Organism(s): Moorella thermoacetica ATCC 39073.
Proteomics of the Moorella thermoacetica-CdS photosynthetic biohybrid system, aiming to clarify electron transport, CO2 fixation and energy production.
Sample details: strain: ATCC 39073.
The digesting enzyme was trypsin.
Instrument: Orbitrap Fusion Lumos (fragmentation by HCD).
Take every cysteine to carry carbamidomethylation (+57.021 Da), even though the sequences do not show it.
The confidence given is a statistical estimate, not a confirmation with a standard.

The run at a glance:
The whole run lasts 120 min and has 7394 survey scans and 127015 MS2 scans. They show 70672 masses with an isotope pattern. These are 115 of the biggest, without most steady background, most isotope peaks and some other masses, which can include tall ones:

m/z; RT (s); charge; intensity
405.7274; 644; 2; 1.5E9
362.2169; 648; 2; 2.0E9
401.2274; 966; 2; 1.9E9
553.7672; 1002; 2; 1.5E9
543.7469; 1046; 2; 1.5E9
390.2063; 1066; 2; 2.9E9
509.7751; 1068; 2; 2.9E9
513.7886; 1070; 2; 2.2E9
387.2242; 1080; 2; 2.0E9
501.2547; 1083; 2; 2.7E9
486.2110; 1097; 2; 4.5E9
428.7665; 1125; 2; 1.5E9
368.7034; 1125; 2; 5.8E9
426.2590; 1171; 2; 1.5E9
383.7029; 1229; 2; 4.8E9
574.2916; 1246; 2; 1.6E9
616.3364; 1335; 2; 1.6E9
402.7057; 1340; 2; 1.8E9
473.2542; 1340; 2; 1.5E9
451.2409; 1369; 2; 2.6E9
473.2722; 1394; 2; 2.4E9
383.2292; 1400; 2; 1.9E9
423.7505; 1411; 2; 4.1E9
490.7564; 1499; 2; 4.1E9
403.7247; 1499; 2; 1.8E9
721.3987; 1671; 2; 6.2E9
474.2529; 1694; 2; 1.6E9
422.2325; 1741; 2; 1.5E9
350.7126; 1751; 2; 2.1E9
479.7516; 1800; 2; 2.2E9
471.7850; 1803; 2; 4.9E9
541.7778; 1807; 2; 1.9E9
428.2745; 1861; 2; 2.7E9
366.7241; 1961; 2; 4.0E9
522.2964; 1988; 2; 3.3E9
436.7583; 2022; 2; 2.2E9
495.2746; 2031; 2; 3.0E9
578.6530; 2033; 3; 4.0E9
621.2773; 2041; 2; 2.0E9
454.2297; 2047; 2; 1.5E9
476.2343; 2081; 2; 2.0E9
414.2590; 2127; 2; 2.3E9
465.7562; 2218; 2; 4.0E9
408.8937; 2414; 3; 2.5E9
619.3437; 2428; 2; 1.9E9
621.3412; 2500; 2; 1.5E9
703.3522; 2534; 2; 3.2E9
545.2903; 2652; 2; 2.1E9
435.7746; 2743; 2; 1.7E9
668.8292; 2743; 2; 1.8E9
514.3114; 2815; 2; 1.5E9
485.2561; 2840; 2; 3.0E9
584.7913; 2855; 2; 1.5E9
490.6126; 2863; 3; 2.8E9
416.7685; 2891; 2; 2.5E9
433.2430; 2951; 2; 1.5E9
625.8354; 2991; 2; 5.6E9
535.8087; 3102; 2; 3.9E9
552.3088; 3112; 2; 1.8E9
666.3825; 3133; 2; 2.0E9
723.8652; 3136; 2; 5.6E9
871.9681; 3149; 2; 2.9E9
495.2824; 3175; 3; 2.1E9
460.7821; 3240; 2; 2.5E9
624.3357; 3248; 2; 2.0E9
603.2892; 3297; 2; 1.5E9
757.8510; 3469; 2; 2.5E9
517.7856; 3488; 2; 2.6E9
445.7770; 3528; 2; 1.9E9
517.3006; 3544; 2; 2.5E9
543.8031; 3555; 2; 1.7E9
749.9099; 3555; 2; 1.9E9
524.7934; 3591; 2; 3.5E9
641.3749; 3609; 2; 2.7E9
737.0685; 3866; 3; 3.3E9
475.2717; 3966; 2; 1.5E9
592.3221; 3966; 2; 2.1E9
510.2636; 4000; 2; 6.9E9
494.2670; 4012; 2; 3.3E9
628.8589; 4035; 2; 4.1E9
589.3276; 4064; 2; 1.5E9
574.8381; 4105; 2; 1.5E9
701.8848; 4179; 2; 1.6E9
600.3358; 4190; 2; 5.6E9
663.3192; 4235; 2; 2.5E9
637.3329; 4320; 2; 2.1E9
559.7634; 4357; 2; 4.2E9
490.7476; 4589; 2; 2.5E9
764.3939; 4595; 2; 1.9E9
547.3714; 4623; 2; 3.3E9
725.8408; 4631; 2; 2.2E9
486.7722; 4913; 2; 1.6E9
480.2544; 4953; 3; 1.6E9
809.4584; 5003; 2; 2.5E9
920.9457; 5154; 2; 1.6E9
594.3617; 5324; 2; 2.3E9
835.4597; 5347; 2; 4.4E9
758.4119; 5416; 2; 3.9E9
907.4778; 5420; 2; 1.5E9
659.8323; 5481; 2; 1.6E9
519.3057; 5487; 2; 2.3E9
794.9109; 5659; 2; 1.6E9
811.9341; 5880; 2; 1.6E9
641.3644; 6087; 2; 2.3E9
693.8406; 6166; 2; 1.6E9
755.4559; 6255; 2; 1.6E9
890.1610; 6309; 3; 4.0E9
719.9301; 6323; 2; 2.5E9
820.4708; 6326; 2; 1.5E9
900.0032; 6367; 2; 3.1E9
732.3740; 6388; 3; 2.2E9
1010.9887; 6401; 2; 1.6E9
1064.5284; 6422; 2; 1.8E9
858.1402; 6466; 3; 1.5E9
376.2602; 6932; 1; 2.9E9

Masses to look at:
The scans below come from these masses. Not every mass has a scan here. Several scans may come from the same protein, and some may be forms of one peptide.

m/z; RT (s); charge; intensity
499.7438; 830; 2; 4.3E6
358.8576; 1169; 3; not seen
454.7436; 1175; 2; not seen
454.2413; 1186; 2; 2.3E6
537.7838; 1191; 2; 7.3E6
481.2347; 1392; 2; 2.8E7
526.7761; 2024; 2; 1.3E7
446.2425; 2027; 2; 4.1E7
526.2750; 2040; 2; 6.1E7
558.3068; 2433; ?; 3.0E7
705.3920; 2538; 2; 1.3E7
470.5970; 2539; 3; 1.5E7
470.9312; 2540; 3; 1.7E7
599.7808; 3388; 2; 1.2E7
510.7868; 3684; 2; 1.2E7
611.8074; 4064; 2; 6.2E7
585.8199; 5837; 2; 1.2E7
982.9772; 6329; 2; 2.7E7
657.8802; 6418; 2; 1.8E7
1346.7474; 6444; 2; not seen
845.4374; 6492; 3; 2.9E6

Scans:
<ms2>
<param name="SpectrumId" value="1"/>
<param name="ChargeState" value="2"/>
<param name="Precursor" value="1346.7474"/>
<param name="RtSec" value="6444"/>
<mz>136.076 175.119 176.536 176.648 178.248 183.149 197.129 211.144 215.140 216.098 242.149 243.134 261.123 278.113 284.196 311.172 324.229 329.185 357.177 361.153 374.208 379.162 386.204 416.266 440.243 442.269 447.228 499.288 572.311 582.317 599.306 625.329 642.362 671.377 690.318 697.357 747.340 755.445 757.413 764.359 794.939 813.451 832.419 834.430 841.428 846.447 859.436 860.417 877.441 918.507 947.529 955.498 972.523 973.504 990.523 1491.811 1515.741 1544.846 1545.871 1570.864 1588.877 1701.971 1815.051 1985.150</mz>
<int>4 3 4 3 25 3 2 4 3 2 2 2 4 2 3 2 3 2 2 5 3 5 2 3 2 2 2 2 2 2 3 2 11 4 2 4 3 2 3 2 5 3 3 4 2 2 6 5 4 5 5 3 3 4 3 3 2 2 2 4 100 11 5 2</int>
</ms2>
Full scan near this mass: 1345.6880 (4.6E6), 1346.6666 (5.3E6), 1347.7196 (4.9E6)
Explained peaks:
175.119 y1
416.266 y3
642.362 y5
755.445 y6
918.507 y7
1491.811 y12
1588.877 y13
794.939 y13++
1701.971 y14
1815.051 y15
1985.150 y17
278.113 b2
379.162 b3
764.359 b8
877.441 b9
990.523 b10
625.329 y5-NH3
1570.864 y13-H2O
361.153 b3-H2O
690.318 b7-NH3
747.340 b8-NH3
859.436 b9-H2O
860.417 b9-NH3
972.523 b10-H2O
973.504 b10-NH3
183.149 int IP-CO
197.129 int TL-H2O
211.144 int IP
215.140 int TL
216.098 int NT
242.149 int QI
261.123 int PY
284.196 int GLL
311.172 int NTL-H2O
324.229 int LIP
329.185 int NTL
374.208 int YLP
386.204 int NTLG
572.311 int PPYTL
671.377 int PPYTLV
136.076 immonium Y
Putative peptide: YNTLGSAGLLIPPYTLVYLPEQIR as its M+1 isotope [very strong]
Protein: CRISPR-associated helicase, Cas3 family (Moth_1729, Q2RHQ9)

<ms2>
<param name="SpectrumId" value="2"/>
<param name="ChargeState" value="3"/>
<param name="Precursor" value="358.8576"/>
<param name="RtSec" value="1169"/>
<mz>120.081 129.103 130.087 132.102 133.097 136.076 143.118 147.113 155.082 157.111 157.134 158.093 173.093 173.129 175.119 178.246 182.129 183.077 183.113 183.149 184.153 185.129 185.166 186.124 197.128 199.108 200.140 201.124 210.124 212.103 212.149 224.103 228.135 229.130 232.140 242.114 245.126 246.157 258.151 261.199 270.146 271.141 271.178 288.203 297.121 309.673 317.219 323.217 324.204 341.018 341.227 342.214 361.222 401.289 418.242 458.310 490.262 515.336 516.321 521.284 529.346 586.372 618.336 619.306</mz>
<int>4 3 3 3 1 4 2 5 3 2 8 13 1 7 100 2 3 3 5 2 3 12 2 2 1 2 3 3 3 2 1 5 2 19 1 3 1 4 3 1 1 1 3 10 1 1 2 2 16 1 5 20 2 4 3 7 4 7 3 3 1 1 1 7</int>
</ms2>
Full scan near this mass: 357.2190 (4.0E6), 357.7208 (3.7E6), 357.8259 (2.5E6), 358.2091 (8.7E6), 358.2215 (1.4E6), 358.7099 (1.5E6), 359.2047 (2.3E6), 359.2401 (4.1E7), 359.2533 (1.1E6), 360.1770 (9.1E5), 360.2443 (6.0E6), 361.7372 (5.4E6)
Explained peaks:
147.113 y1
129.103 y1-H2O
130.087 y1-NH3
186.124 y2-H2O
136.076 immonium Y
Putative peptide: YAALLHDSGK [weak]
Protein: CRISPR-associated helicase, Cas3 family (Moth_1729, Q2RHQ9), if the peptide is right

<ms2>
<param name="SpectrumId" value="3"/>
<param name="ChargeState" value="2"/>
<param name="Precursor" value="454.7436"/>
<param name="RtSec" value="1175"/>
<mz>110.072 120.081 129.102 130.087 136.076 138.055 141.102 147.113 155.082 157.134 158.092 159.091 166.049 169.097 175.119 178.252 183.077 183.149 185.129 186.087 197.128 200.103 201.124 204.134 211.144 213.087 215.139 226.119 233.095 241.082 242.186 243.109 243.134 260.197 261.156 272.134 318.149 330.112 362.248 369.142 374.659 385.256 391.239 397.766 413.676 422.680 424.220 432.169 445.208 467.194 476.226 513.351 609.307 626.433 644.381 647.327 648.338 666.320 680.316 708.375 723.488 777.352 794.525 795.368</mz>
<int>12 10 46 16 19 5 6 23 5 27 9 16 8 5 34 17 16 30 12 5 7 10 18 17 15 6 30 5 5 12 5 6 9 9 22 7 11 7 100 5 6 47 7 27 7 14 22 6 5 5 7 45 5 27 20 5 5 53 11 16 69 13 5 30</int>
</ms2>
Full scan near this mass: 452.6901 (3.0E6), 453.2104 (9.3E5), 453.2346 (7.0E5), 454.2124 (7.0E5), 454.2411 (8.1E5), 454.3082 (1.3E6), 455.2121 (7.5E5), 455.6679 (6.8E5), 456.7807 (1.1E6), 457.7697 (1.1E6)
Explained peaks:
147.113 y1
260.197 y2
391.239 y3
708.375 y6
200.103 b2
129.102 y1-H2O
130.087 y1-NH3
242.186 y2-H2O
644.381 y6-CH4SO
183.077 b2-NH3
Putative peptide: AQAM(+15.99)VMLK as its M+1 isotope [moderate]
Protein: SLH domain-containing protein (Moth_2341, Q2RG12), if the peptide is right

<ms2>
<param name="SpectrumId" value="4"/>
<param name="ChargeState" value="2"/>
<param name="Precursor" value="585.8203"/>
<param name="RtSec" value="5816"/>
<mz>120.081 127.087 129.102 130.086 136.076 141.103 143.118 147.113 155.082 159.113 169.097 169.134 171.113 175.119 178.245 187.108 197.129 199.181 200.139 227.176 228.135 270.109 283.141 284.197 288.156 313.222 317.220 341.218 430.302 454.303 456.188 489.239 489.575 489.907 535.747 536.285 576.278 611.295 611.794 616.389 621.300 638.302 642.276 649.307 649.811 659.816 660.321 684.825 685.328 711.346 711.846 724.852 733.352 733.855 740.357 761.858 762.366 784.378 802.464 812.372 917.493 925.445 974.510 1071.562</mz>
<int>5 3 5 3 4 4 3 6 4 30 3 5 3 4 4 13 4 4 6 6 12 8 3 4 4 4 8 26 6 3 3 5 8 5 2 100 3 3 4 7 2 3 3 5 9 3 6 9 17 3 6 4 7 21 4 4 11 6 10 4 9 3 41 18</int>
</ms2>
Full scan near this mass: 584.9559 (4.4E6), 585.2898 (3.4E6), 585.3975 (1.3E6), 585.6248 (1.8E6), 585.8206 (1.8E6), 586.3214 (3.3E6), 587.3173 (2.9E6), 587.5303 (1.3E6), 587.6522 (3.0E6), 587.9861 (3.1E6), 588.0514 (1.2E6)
Explained peaks:
147.113 y1
317.220 y3
430.302 y4
616.389 y5
802.464 y6
917.493 y7
974.510 y8
1071.562 y9
536.285 y9++
197.129 b2
129.102 y1-H2O
130.086 y1-NH3
169.134 a2
270.109 int PGD
284.197 int LGL
456.188 int PGDW
Putative peptide: VPGDWWLGLK [very strong]
Protein: CRISPR-associated helicase, Cas3 family (Moth_1729, Q2RHQ9)

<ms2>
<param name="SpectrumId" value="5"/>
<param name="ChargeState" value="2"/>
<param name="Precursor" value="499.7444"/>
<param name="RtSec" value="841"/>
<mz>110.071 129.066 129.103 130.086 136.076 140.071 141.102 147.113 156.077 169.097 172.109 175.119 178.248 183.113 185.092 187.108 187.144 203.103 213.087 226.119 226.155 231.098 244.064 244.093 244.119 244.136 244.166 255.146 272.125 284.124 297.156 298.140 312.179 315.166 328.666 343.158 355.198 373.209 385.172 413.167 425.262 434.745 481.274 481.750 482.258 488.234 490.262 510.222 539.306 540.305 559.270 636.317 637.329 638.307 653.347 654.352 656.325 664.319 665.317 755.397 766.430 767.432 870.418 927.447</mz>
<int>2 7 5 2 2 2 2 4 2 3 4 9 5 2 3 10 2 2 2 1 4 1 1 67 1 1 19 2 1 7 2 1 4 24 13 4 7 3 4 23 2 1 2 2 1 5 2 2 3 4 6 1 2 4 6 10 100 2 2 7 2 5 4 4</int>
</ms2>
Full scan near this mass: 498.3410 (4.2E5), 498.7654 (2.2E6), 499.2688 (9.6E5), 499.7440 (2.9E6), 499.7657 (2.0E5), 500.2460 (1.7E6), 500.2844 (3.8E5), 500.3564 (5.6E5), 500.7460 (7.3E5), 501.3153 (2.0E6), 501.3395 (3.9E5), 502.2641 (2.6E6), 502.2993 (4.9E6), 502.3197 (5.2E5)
Explained peaks:
147.113 y1
244.166 y2
373.209 y3
488.234 y4
559.270 y5
656.325 y6
328.666 y6++
755.397 y7
870.418 y8
927.447 y9
129.066 b2
244.093 b3
343.158 b4
129.103 y1-H2O
130.086 y1-NH3
226.155 y2-H2O
355.198 y3-H2O
315.166 a4
141.102 int PA-CO
169.097 int PA
272.125 int GDV
284.124 int PAD
413.167 int PADE
510.222 int PADEP
Putative peptide: AGDVPADEPK [very strong]
Protein: CRISPR-associated helicase, Cas3 family (Moth_1729, Q2RHQ9)
Probably mixed in: ETINNLHR (2+, m/z 498.77): y1 175.119, b2 231.098, y2 312.179, y3 425.262, y4 539.306, y5 653.347, y6 766.430

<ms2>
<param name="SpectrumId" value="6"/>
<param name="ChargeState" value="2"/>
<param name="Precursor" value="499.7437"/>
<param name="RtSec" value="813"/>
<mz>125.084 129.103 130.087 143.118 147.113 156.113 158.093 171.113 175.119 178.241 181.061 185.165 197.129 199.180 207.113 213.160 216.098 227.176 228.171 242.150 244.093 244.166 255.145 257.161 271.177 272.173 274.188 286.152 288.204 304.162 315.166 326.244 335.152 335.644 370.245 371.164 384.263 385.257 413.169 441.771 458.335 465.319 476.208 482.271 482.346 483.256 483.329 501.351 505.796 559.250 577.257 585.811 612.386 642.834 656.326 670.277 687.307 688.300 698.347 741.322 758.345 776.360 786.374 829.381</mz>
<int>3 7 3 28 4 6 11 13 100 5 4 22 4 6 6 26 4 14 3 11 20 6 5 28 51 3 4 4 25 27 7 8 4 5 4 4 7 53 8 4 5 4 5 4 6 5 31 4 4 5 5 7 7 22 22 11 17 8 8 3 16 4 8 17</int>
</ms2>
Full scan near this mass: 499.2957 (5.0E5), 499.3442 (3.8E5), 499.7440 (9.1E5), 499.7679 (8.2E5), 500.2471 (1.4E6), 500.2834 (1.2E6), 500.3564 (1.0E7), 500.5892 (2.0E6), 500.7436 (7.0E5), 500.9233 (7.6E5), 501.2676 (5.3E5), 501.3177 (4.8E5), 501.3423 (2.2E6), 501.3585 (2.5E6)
The same precursor as scan 5 and at about the same time. The peaks in common include that scan's b3, y1, y2 and y6.
Explained peaks:
147.113 y1
244.166 y2
656.326 y6
244.093 b3
129.103 y1-H2O
130.087 y1-NH3
216.098 a3
Putative peptide: AGDVPADEPK [strong]
Protein: CRISPR-associated helicase, Cas3 family (Moth_1729, Q2RHQ9)

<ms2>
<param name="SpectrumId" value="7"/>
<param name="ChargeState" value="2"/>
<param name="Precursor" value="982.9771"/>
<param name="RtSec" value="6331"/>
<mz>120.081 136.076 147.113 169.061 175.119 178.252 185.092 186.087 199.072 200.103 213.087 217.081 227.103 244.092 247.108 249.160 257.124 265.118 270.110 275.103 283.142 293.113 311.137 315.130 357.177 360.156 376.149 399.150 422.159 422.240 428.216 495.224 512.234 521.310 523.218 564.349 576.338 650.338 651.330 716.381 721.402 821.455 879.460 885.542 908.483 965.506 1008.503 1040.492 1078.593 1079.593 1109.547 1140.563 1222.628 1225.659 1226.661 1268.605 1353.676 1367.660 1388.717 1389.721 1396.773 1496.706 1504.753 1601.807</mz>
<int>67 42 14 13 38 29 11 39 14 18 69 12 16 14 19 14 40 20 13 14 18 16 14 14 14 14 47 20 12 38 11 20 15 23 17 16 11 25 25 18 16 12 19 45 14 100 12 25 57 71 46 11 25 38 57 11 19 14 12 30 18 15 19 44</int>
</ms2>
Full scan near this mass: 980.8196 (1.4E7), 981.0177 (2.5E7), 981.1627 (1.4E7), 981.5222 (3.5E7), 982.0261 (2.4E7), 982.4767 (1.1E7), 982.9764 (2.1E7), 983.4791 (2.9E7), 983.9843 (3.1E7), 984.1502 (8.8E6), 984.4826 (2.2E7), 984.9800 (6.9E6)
Explained peaks:
175.119 y1
564.349 y4
821.455 y6
908.483 y7
965.506 y8
1078.593 y9
1225.659 y10
1388.717 y11
217.081 b2
199.072 b2-H2O
360.156 int FPD
376.149 int PDY
523.218 int FPDY
120.081 immonium F
136.076 immonium Y
1079.593 y9 isotope
1226.661 y10 isotope
1389.721 y11 isotope
Putative peptide: ESFPDYFLGSQEYLIR as its M+1 isotope [very strong]
Protein: CRISPR-associated helicase, Cas3 family (Moth_1729, Q2RHQ9)

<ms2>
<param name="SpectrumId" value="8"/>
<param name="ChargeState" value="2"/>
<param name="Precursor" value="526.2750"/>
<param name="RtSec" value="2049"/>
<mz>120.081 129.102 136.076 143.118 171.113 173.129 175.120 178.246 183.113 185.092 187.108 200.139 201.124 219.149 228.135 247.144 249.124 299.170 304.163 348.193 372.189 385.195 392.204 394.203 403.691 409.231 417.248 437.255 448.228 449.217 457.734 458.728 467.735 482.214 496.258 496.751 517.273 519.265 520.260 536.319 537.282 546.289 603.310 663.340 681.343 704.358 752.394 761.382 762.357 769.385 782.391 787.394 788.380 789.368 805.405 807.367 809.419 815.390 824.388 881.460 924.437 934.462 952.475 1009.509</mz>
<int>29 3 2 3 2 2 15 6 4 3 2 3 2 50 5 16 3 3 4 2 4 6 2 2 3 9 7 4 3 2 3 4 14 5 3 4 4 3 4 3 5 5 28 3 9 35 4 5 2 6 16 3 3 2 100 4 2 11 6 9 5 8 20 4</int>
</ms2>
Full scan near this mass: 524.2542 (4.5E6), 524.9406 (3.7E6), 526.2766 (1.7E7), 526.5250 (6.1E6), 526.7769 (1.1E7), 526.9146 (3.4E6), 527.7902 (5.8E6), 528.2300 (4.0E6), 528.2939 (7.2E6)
Explained peaks:
175.120 y1
304.163 y2
417.248 y3
546.289 y4
603.310 y5
704.358 y6
805.405 y7
952.475 y8
247.144 b2
348.193 b3
787.394 y7-H2O
788.380 y7-NH3
394.203 y7-H2O++
934.462 y8-H2O
467.735 y8-H2O++
219.149 a2
517.273 precursor-H2O++
249.124 int FT
120.081 immonium F
Putative peptide: VFTTGEIER [very strong]
Protein: CRISPR-associated helicase, Cas3 family (Moth_1729, Q2RHQ9)
Probably mixed in: QHSIAATDVAVQVTGSQPHR (4+, m/z 526.27): y3 409.231, b5 537.282, y6 681.343, y7 782.391, b8 824.388, y8 881.460

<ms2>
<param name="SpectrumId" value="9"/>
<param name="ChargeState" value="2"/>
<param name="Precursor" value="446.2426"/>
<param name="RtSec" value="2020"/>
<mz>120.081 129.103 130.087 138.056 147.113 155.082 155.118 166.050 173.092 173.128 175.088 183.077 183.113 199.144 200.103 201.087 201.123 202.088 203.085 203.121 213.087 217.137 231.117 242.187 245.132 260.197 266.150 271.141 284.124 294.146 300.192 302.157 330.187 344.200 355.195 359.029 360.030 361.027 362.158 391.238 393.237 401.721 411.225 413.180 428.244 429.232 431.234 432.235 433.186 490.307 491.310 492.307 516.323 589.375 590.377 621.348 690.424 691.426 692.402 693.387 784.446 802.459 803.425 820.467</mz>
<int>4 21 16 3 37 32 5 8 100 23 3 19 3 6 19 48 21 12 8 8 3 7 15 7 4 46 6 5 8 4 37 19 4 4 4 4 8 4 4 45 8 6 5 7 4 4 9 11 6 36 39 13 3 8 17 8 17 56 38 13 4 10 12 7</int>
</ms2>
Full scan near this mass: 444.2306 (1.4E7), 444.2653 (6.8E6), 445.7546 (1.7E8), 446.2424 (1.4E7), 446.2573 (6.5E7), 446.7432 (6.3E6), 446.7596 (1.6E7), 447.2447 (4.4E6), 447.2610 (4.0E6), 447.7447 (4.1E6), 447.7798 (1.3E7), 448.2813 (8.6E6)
Explained peaks:
147.113 y1
260.197 y2
391.238 y3
490.307 y4
621.348 y5
200.103 b2
271.141 b3
129.103 y1-H2O
130.087 y1-NH3
242.187 y2-H2O
183.077 b2-NH3
344.200 int VML
362.158 int MVM
Putative peptide: AQAMVMLK [very strong]
Protein: SLH domain-containing protein (Moth_2341, Q2RG12)

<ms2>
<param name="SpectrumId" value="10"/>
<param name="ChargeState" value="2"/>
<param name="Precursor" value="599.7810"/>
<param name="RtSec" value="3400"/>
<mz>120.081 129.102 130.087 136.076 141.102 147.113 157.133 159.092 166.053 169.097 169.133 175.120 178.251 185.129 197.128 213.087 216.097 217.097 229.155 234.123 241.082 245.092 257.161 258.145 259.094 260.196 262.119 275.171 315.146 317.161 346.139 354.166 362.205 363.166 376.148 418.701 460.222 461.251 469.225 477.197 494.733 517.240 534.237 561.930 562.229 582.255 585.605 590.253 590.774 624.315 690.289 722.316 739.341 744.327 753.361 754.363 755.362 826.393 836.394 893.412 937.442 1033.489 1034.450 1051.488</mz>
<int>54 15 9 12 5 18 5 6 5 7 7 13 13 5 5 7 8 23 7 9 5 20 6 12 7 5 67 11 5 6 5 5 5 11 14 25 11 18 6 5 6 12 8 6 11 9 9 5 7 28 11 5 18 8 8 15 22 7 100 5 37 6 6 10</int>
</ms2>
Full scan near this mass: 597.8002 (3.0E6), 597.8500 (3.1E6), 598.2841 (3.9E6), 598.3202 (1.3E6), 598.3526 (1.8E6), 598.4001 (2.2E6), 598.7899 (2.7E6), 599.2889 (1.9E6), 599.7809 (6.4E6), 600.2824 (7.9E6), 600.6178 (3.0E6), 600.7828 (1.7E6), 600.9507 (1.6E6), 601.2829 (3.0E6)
Explained peaks:
147.113 y1
275.171 y2
461.251 y3
624.315 y4
739.341 y5
836.394 y6
418.701 y6++
937.442 y7
469.225 y7++
1051.488 y8
262.119 b2
363.166 b3
460.222 b4
129.102 y1-H2O
130.087 y1-NH3
257.161 y2-H2O
258.145 y2-NH3
722.316 y5-NH3
517.240 y8-H2O++
245.092 b2-NH3
346.139 b3-NH3
234.123 a2
590.774 precursor-H2O++
213.087 int PD
216.097 int NT
315.146 int WQ
376.148 int PDY
477.197 int TPDY
562.229 int PDYW
690.289 int PDYWQ
120.081 immonium F
136.076 immonium Y
159.092 immonium W
Putative peptide: FNTPDYWQK [very strong]
Protein: CRISPR-associated helicase, Cas3 family (Moth_1729, Q2RHQ9)

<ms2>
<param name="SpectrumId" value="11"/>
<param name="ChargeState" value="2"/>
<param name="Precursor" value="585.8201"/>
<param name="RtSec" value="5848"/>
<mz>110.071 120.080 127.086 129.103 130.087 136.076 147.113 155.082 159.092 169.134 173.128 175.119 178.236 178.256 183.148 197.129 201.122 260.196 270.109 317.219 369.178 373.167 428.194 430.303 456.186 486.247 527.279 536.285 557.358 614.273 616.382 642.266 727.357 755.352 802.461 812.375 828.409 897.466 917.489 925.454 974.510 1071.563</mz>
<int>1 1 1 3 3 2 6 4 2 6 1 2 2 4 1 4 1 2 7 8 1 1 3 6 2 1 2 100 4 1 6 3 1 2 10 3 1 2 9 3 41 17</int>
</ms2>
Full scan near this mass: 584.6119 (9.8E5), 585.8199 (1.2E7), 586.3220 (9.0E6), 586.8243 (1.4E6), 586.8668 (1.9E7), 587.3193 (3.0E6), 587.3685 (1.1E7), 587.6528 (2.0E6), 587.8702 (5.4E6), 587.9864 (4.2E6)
The same precursor as scan 4. Shared peaks include scan 4's y3, y4, y5, y6, y7, y8, y9 and y9++.
Explained peaks:
147.113 y1
260.196 y2
317.219 y3
430.303 y4
616.382 y5
802.461 y6
917.489 y7
974.510 y8
1071.563 y9
536.285 y9++
197.129 b2
369.178 b4
129.103 y1-H2O
130.087 y1-NH3
527.279 y9-H2O++
169.134 a2
127.086 int PG-CO
155.082 int PG
270.109 int PGD
373.167 int WW
456.186 int PGDW
486.247 int WWL
642.266 int PGDWW
755.352 int PGDWWL
159.092 immonium W
Putative peptide: VPGDWWLGLK [very strong]
Protein: CRISPR-associated helicase, Cas3 family (Moth_1729, Q2RHQ9)

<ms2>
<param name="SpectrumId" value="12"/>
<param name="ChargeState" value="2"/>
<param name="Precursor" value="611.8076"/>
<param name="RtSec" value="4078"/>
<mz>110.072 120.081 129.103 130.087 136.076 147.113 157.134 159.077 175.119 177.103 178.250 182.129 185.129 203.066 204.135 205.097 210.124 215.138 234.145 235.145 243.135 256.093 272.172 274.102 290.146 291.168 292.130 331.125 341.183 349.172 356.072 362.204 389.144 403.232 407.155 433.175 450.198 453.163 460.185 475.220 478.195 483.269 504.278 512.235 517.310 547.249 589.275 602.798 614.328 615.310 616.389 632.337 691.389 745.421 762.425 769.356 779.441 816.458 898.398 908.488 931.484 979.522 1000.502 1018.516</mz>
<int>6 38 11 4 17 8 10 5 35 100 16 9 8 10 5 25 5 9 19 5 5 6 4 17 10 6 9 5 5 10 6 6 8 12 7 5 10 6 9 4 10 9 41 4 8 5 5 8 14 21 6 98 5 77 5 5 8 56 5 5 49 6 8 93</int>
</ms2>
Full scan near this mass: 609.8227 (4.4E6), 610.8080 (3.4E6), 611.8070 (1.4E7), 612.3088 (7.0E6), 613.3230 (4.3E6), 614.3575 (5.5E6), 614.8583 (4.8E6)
Explained peaks:
175.119 y1
290.146 y2
403.232 y3
504.278 y4
632.337 y5
745.421 y6
816.458 y7
931.484 y8
1018.516 y9
205.097 b2
292.130 b3
407.155 b4
478.195 b5
614.328 y5-H2O
615.310 y5-NH3
1000.502 y9-H2O
389.144 b4-H2O
460.185 b5-H2O
177.103 a2
450.198 a5
602.798 precursor-H2O++
157.134 int AI-CO
185.129 int AI
203.066 int SD
215.138 int TL
256.093 int SDA-H2O
274.102 int SDA
120.081 immonium F
Putative peptide: GFSDAIQTLDR [very strong]
Protein: SLH domain-containing protein (Moth_2341, Q2RG12)

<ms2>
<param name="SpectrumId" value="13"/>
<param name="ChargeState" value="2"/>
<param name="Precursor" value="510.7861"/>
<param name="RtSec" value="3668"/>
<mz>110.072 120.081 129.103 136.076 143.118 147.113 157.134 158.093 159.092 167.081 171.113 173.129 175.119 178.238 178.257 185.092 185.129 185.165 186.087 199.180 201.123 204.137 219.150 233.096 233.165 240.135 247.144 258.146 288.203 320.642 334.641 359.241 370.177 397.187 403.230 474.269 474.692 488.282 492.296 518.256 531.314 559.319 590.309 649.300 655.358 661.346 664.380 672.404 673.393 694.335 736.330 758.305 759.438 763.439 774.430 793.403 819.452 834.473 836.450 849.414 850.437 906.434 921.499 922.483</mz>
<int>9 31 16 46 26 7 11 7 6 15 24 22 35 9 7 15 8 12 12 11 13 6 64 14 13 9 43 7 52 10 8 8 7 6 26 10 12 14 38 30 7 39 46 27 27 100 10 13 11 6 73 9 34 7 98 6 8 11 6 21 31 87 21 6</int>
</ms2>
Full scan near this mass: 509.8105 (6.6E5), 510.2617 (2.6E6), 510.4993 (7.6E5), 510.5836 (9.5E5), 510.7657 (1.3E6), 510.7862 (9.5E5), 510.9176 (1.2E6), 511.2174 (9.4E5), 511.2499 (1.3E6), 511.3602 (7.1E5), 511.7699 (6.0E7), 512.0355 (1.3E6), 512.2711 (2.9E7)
Explained peaks:
175.119 y1
590.309 y5
661.346 y6
774.430 y7
921.499 y8
247.144 b2
488.282 b5
158.093 y1-NH3
219.150 a2
120.081 immonium F
Putative peptide: VFIAGNLMR [very strong]
Protein: CRISPR-associated helicase, Cas3 family (Moth_1729, Q2RHQ9)
Probably mixed in: IGLSMDDLR (2+, m/z 510.26): b2 171.113, y2 288.203, y3 403.230, y4 518.256, y5 649.300, y6 736.330, y7 849.414, y8 906.434

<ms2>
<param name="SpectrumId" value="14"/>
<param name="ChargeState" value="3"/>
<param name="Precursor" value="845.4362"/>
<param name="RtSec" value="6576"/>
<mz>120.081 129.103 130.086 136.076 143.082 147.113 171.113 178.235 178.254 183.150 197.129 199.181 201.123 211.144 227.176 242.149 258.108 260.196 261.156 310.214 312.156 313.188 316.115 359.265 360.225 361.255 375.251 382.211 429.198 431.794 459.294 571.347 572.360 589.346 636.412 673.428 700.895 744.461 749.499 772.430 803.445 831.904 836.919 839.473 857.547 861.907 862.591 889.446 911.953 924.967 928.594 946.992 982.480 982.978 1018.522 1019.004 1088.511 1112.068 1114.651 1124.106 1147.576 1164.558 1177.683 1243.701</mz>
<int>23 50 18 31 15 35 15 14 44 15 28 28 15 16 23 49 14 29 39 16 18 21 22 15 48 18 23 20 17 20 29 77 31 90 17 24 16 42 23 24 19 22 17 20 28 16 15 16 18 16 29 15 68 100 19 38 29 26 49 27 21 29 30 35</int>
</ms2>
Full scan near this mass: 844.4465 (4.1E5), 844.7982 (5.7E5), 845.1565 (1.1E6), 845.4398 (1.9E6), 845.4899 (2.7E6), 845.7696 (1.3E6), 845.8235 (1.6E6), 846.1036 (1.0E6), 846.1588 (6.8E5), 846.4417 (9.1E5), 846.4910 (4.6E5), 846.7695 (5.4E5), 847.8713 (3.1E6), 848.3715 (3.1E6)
Explained peaks: none made
Putative peptide: unassigned

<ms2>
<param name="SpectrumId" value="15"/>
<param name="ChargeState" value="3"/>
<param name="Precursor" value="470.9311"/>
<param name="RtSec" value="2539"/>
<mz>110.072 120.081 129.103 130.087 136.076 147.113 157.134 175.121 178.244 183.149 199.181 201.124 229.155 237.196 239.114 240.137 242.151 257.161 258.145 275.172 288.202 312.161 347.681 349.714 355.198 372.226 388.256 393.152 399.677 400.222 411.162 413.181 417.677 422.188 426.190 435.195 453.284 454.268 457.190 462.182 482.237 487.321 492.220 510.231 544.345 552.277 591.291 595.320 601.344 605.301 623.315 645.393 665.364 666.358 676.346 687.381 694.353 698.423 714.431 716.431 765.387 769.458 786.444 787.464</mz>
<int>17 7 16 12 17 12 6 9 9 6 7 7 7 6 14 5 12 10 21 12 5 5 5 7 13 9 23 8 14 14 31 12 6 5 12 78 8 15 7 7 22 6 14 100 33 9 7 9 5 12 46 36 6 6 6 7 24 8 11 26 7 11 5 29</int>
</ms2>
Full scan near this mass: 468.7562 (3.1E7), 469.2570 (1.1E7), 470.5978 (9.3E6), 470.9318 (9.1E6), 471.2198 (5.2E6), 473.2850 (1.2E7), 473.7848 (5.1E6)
Explained peaks:
147.113 y1
275.172 y2
388.256 y3
487.321 y4
544.345 y5
645.393 y6
716.431 y7
787.464 y8
239.114 b2
411.162 b4
510.231 b5
623.315 b6
312.161 b6++
694.353 b7
347.681 b7++
765.387 b8
129.103 y1-H2O
130.087 y1-NH3
257.161 y2-H2O
258.145 y2-NH3
698.423 y7-H2O
349.714 y7-H2O++
769.458 y8-H2O
393.152 b4-H2O
492.220 b5-H2O
605.301 b6-H2O
676.346 b7-H2O
482.237 a5
595.320 a6
666.358 a7
242.151 int LQ
110.072 immonium H
Putative peptide: HTGDVLAATGVLQK as its M+1 isotope [very strong]
Protein: CRISPR-associated helicase, Cas3 family (Moth_1729, Q2RHQ9)

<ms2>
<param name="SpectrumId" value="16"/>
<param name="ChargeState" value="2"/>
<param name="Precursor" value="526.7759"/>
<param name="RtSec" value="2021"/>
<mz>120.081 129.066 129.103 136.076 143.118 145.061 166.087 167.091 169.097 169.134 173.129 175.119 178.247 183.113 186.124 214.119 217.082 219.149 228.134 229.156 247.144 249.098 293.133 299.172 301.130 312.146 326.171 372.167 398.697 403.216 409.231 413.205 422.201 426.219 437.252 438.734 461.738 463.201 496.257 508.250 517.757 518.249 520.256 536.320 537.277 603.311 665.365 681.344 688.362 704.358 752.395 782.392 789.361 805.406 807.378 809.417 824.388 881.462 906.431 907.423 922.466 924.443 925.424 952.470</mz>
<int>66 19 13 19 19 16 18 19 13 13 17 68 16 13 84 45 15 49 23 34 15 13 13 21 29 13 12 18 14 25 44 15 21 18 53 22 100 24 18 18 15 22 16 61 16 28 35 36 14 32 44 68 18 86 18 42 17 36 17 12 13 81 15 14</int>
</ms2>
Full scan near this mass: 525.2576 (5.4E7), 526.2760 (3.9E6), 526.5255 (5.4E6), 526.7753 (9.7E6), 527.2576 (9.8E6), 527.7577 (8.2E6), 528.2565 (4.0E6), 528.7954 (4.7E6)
Explained peaks:
175.119 y1
603.311 y5
704.358 y6
805.406 y7
952.470 y8
247.144 b2
219.149 a2
517.757 precursor-NH3++
120.081 immonium F
Putative peptide: VFTTGEIER as its M+1 isotope [very strong]
Protein: CRISPR-associated helicase, Cas3 family (Moth_1729, Q2RHQ9)

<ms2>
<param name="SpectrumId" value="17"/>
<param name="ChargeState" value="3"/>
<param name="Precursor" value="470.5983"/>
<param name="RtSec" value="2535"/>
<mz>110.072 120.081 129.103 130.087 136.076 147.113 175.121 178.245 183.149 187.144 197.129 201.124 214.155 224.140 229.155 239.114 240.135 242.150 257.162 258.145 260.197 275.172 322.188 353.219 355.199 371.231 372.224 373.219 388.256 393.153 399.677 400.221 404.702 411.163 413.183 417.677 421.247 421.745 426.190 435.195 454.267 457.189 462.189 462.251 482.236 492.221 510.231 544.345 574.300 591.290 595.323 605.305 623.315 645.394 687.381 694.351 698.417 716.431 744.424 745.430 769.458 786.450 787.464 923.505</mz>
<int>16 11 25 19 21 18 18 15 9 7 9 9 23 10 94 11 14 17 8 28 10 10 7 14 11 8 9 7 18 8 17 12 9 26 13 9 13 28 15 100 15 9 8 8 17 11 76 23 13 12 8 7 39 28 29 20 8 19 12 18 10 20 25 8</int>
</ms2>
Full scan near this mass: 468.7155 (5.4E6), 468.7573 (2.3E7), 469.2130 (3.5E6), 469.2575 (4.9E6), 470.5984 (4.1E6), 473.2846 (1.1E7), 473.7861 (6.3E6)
Explained peaks:
147.113 y1
275.172 y2
388.256 y3
544.345 y5
645.394 y6
716.431 y7
787.464 y8
239.114 b2
411.163 b4
510.231 b5
623.315 b6
694.351 b7
129.103 y1-H2O
130.087 y1-NH3
257.162 y2-H2O
258.145 y2-NH3
371.231 y3-NH3
698.417 y7-H2O
769.458 y8-H2O
393.153 b4-H2O
492.221 b5-H2O
605.305 b6-H2O
482.236 a5
595.323 a6
110.072 immonium H
Putative peptide: HTGDVLAATGVLQK [very strong]
Protein: CRISPR-associated helicase, Cas3 family (Moth_1729, Q2RHQ9)

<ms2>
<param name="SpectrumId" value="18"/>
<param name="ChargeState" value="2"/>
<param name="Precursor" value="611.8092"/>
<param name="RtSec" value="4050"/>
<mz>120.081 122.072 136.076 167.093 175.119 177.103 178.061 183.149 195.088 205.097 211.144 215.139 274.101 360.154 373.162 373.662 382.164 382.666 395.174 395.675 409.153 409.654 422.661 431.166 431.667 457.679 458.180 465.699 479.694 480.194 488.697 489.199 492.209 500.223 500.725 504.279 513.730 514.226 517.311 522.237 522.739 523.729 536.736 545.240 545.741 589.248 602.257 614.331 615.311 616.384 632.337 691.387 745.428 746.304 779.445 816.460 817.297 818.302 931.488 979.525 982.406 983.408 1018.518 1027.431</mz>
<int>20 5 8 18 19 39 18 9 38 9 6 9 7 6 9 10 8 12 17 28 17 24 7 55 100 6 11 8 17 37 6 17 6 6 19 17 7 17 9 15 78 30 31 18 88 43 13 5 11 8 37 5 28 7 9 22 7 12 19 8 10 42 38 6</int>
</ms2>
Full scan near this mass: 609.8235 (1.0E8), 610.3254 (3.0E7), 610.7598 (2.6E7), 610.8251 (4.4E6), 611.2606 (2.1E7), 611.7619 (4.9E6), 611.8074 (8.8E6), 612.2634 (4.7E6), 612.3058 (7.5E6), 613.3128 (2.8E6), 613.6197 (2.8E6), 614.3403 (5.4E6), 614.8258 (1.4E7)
The same precursor as scan 12 and at about the same time. Shared peaks include that scan's b2, y1, y4, y5, y6, y7, y8 and y9.
Explained peaks:
175.119 y1
504.279 y4
632.337 y5
745.428 y6
816.460 y7
931.488 y8
1018.518 y9
205.097 b2
614.331 y5-H2O
615.311 y5-NH3
177.103 a2
120.081 immonium F
Putative peptide: GFSDAIQTLDR [very strong]
Protein: SLH domain-containing protein (Moth_2341, Q2RG12)

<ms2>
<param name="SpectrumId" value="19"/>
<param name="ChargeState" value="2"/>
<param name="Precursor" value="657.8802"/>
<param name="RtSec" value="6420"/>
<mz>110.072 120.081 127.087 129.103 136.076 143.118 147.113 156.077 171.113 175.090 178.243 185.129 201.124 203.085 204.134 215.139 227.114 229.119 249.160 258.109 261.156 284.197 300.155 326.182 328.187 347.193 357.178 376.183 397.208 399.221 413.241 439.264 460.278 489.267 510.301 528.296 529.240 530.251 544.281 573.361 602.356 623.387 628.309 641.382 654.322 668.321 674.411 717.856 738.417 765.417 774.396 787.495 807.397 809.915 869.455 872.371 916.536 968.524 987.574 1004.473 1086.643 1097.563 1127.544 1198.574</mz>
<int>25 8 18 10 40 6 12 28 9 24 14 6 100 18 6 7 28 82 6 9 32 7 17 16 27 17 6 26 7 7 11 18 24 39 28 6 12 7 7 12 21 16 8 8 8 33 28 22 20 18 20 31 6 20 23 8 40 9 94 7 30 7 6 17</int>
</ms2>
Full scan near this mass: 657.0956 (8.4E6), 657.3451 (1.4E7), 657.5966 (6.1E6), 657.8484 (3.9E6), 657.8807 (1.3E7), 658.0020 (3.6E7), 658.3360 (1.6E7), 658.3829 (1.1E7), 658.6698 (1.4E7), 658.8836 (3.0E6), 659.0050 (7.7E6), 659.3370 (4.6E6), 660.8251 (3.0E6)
Explained peaks:
147.113 y1
347.193 y3
460.278 y4
573.361 y5
674.411 y6
787.495 y7
916.536 y8
987.574 y9
1086.643 y10
229.119 b2
328.187 b3
399.221 b4
129.103 y1-H2O
201.124 a2
284.197 int LVA
300.155 int VAE
413.241 int LVAE
Putative peptide: DLVAELTILAEK [very strong]
Protein: CRISPR-associated helicase, Cas3 family (Moth_1729, Q2RHQ9)

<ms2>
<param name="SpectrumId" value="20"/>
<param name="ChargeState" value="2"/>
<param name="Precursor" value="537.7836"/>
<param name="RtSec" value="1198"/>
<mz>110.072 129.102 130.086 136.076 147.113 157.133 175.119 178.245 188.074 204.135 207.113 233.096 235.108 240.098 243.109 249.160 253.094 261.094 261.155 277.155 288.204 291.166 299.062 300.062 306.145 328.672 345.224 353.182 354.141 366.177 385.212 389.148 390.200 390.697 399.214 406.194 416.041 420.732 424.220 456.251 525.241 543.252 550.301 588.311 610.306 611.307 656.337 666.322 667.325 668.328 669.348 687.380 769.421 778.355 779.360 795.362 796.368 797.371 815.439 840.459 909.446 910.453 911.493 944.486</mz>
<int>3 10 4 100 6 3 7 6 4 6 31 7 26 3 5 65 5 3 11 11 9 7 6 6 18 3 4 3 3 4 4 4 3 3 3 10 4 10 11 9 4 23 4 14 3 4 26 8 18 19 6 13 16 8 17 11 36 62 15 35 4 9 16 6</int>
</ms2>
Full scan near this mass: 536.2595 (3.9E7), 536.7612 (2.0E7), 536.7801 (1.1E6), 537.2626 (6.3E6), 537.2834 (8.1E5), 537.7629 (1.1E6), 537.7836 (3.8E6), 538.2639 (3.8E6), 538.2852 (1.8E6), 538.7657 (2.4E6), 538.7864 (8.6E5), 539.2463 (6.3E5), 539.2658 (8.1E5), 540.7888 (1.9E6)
Explained peaks:
147.113 y1
204.135 y2
291.166 y3
406.194 y4
543.252 y5
656.337 y6
328.672 y6++
769.421 y7
385.212 y7++
840.459 y8
420.732 y8++
911.493 y9
456.251 y9++
235.108 b2
306.145 b3
129.102 y1-H2O
130.086 y1-NH3
525.241 y5-H2O
207.113 a2
253.094 int HD
366.177 int LHD
110.072 immonium H
136.076 immonium Y
Putative peptide: YAALLHDSGK [very strong]
Protein: CRISPR-associated helicase, Cas3 family (Moth_1729, Q2RHQ9)
Probably mixed in: MEQVNEVAR (2+, m/z 538.26): y1 175.119, y3 345.224, b3 389.148, y5 588.311, y6 687.380, y7 815.439, y8 944.486

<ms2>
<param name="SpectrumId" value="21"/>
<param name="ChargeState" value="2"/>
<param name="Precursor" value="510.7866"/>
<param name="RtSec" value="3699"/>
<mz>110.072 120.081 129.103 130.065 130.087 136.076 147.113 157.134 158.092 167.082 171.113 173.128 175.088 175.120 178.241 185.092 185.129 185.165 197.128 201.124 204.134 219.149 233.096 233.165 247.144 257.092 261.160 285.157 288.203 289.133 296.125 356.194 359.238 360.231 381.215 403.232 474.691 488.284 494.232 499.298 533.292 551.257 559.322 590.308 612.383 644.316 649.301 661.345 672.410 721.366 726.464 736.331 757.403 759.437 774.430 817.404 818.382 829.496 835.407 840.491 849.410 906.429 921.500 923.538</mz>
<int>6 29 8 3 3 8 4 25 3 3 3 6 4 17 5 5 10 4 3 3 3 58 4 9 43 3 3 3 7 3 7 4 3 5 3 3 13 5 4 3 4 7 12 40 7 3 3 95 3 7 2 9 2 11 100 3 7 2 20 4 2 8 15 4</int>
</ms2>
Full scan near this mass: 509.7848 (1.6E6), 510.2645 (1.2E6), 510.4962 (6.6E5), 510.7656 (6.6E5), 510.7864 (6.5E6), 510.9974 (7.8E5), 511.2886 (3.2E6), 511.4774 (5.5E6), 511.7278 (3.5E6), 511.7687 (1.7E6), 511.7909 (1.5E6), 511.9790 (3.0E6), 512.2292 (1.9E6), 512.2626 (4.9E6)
Same precursor as scan 13. Shared peaks include scan 13's b2, b5, y1, y5, y6, y7 and y8.
Explained peaks:
175.120 y1
533.292 y4
590.308 y5
661.345 y6
774.430 y7
921.500 y8
247.144 b2
360.231 b3
488.284 b5
158.092 y1-NH3
289.133 y2-NH3
644.316 y6-NH3
757.403 y7-NH3
219.149 a2
157.134 int IA-CO
185.129 int IA
233.165 int FI-CO
261.160 int FI
285.157 int GNL
356.194 int IAGN
120.081 immonium F
Putative peptide: VFIAGNLMR [very strong]
Protein: CRISPR-associated helicase, Cas3 family (Moth_1729, Q2RHQ9)
Probably mixed in: IGLSMDDLR (2+, m/z 510.26): b2 171.113, y2 288.203, y3 403.232, y5 649.301, y6 736.331, y7 849.410

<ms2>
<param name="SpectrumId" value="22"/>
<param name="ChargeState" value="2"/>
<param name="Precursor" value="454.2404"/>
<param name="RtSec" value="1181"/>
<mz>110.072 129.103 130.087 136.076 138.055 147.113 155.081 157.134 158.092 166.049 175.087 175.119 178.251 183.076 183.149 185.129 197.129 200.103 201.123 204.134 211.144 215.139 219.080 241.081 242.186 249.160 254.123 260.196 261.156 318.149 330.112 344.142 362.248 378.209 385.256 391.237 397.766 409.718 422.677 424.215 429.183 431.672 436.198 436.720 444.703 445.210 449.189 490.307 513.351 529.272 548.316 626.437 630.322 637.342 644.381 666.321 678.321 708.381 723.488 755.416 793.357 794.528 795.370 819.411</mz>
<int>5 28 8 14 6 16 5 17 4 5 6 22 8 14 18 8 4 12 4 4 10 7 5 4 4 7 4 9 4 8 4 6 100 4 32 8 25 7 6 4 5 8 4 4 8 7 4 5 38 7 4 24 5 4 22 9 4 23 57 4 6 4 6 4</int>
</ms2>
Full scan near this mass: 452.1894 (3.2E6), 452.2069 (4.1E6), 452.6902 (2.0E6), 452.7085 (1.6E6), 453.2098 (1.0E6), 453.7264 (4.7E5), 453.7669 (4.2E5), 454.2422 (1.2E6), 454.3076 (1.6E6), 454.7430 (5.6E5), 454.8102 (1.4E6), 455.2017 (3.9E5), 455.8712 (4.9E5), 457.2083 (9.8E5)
Relative to scan 9, this peptide measures about 16.00 Da heavier. The peaks in common include scan 9's b2, y1, y2, y3 and y4. Moved by the same mass: that scan's y5 to 637.342.
Explained peaks:
147.113 y1
260.196 y2
391.237 y3
490.307 y4
637.342 y5
708.381 y6
200.103 b2
129.103 y1-H2O
130.087 y1-NH3
242.186 y2-H2O
644.381 y6-CH4SO
819.411 y7-NH3
183.076 b2-NH3
Putative peptide: AQAM(+15.99)VMLK [strong]
Protein: SLH domain-containing protein (Moth_2341, Q2RG12)
Probably mixed in: IAPLKPIR (2+, m/z 454.31): y1 175.119, b2 185.129, y3 385.256, y4 513.351, y5 626.437, y6 723.488, y7 794.528

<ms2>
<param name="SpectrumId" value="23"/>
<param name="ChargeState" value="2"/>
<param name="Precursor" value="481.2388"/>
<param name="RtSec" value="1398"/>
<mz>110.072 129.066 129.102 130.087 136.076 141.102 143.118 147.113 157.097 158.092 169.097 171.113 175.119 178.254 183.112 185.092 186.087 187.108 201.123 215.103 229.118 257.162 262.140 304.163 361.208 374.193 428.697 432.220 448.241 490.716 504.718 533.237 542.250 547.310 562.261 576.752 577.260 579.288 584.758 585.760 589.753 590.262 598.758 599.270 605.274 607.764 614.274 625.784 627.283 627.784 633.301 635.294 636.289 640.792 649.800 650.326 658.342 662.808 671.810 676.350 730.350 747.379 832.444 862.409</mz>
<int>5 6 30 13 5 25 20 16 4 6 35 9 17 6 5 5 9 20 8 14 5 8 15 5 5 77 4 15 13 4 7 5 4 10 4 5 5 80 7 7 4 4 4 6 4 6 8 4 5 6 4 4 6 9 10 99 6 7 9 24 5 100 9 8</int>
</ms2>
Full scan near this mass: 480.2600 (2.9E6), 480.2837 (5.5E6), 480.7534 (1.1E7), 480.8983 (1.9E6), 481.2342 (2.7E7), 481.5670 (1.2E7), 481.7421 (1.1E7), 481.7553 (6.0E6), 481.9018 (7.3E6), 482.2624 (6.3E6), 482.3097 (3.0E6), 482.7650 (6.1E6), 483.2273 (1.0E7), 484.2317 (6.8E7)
Explained peaks:
175.119 y1
304.163 y2
432.220 y3
579.288 y4
650.326 y5
747.379 y6
374.193 y6++
862.409 y7
215.103 b2
158.092 y1-NH3
562.261 y4-NH3
633.301 y5-NH3
730.350 y6-NH3
187.108 a2
141.102 int PA-CO
169.097 int PA
Putative peptide: VDPAFQER [very strong]
Protein: CRISPR-associated helicase, Cas3 family (Moth_1729, Q2RHQ9)
Probably mixed in: GAGVEVSVDK (2+, m/z 480.75): b2 129.066, y1 147.113, b3 186.087, y2 262.140, y3 361.208, y4 448.241, y5 547.310, y6 676.350, y8 832.444

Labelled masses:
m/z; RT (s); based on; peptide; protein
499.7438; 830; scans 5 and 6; AGDVPADEPK; CRISPR-associated helicase, Cas3 family (Q2RHQ9)
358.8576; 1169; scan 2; YAALLHDSGK (uncertain); CRISPR-associated helicase, Cas3 family (Q2RHQ9), if the peptide is right
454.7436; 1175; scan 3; AQAM(+15.99)VMLK as its M+1 isotope (uncertain); SLH domain-containing protein (Q2RG12), if the peptide is right
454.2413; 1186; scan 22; AQAM(+15.99)VMLK; SLH domain-containing protein (Q2RG12)
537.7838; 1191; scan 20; YAALLHDSGK; CRISPR-associated helicase, Cas3 family (Q2RHQ9)
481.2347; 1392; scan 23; VDPAFQER; CRISPR-associated helicase, Cas3 family (Q2RHQ9)
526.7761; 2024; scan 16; VFTTGEIER as its M+1 isotope; CRISPR-associated helicase, Cas3 family (Q2RHQ9)
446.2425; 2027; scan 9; AQAMVMLK; SLH domain-containing protein (Q2RG12)
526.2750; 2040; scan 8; VFTTGEIER; CRISPR-associated helicase, Cas3 family (Q2RHQ9)
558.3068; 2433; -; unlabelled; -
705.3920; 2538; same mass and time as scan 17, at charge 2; HTGDVLAATGVLQK; CRISPR-associated helicase, Cas3 family (Q2RHQ9)
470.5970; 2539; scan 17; HTGDVLAATGVLQK; CRISPR-associated helicase, Cas3 family (Q2RHQ9)
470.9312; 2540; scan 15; HTGDVLAATGVLQK as its M+1 isotope; CRISPR-associated helicase, Cas3 family (Q2RHQ9)
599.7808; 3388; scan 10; FNTPDYWQK; CRISPR-associated helicase, Cas3 family (Q2RHQ9)
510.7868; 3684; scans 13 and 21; VFIAGNLMR; CRISPR-associated helicase, Cas3 family (Q2RHQ9)
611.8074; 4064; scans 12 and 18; GFSDAIQTLDR; SLH domain-containing protein (Q2RG12)
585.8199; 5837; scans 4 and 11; VPGDWWLGLK; CRISPR-associated helicase, Cas3 family (Q2RHQ9)
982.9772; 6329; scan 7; ESFPDYFLGSQEYLIR as its M+1 isotope; CRISPR-associated helicase, Cas3 family (Q2RHQ9)
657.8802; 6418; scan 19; DLVAELTILAEK; CRISPR-associated helicase, Cas3 family (Q2RHQ9)
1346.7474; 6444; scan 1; YNTLGSAGLLIPPYTLVYLPEQIR as its M+1 isotope; CRISPR-associated helicase, Cas3 family (Q2RHQ9)
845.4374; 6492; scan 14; unlabelled; -

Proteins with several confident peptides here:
- Scans 1, 4, 5, 6, 7, 8, 10, 11, 13, 15, 16, 17, 19, 20, 21 and 23: 11 peptides of CRISPR-associated helicase, Cas3 family (Moth_1729, Q2RHQ9). These scans cover residues 16-29, 35-62, 70-79, 120-135, 154-165, 185-208, 222-230, 255-263 and 269-277 of its 917 residues. Scan 2 may belong here too.
- Scans 9, 12, 18 and 22: 2 peptides of SLH domain-containing protein (Moth_2341, Q2RG12). These scans cover residues 536-554 of its 554 residues. Scan 3 may belong here too.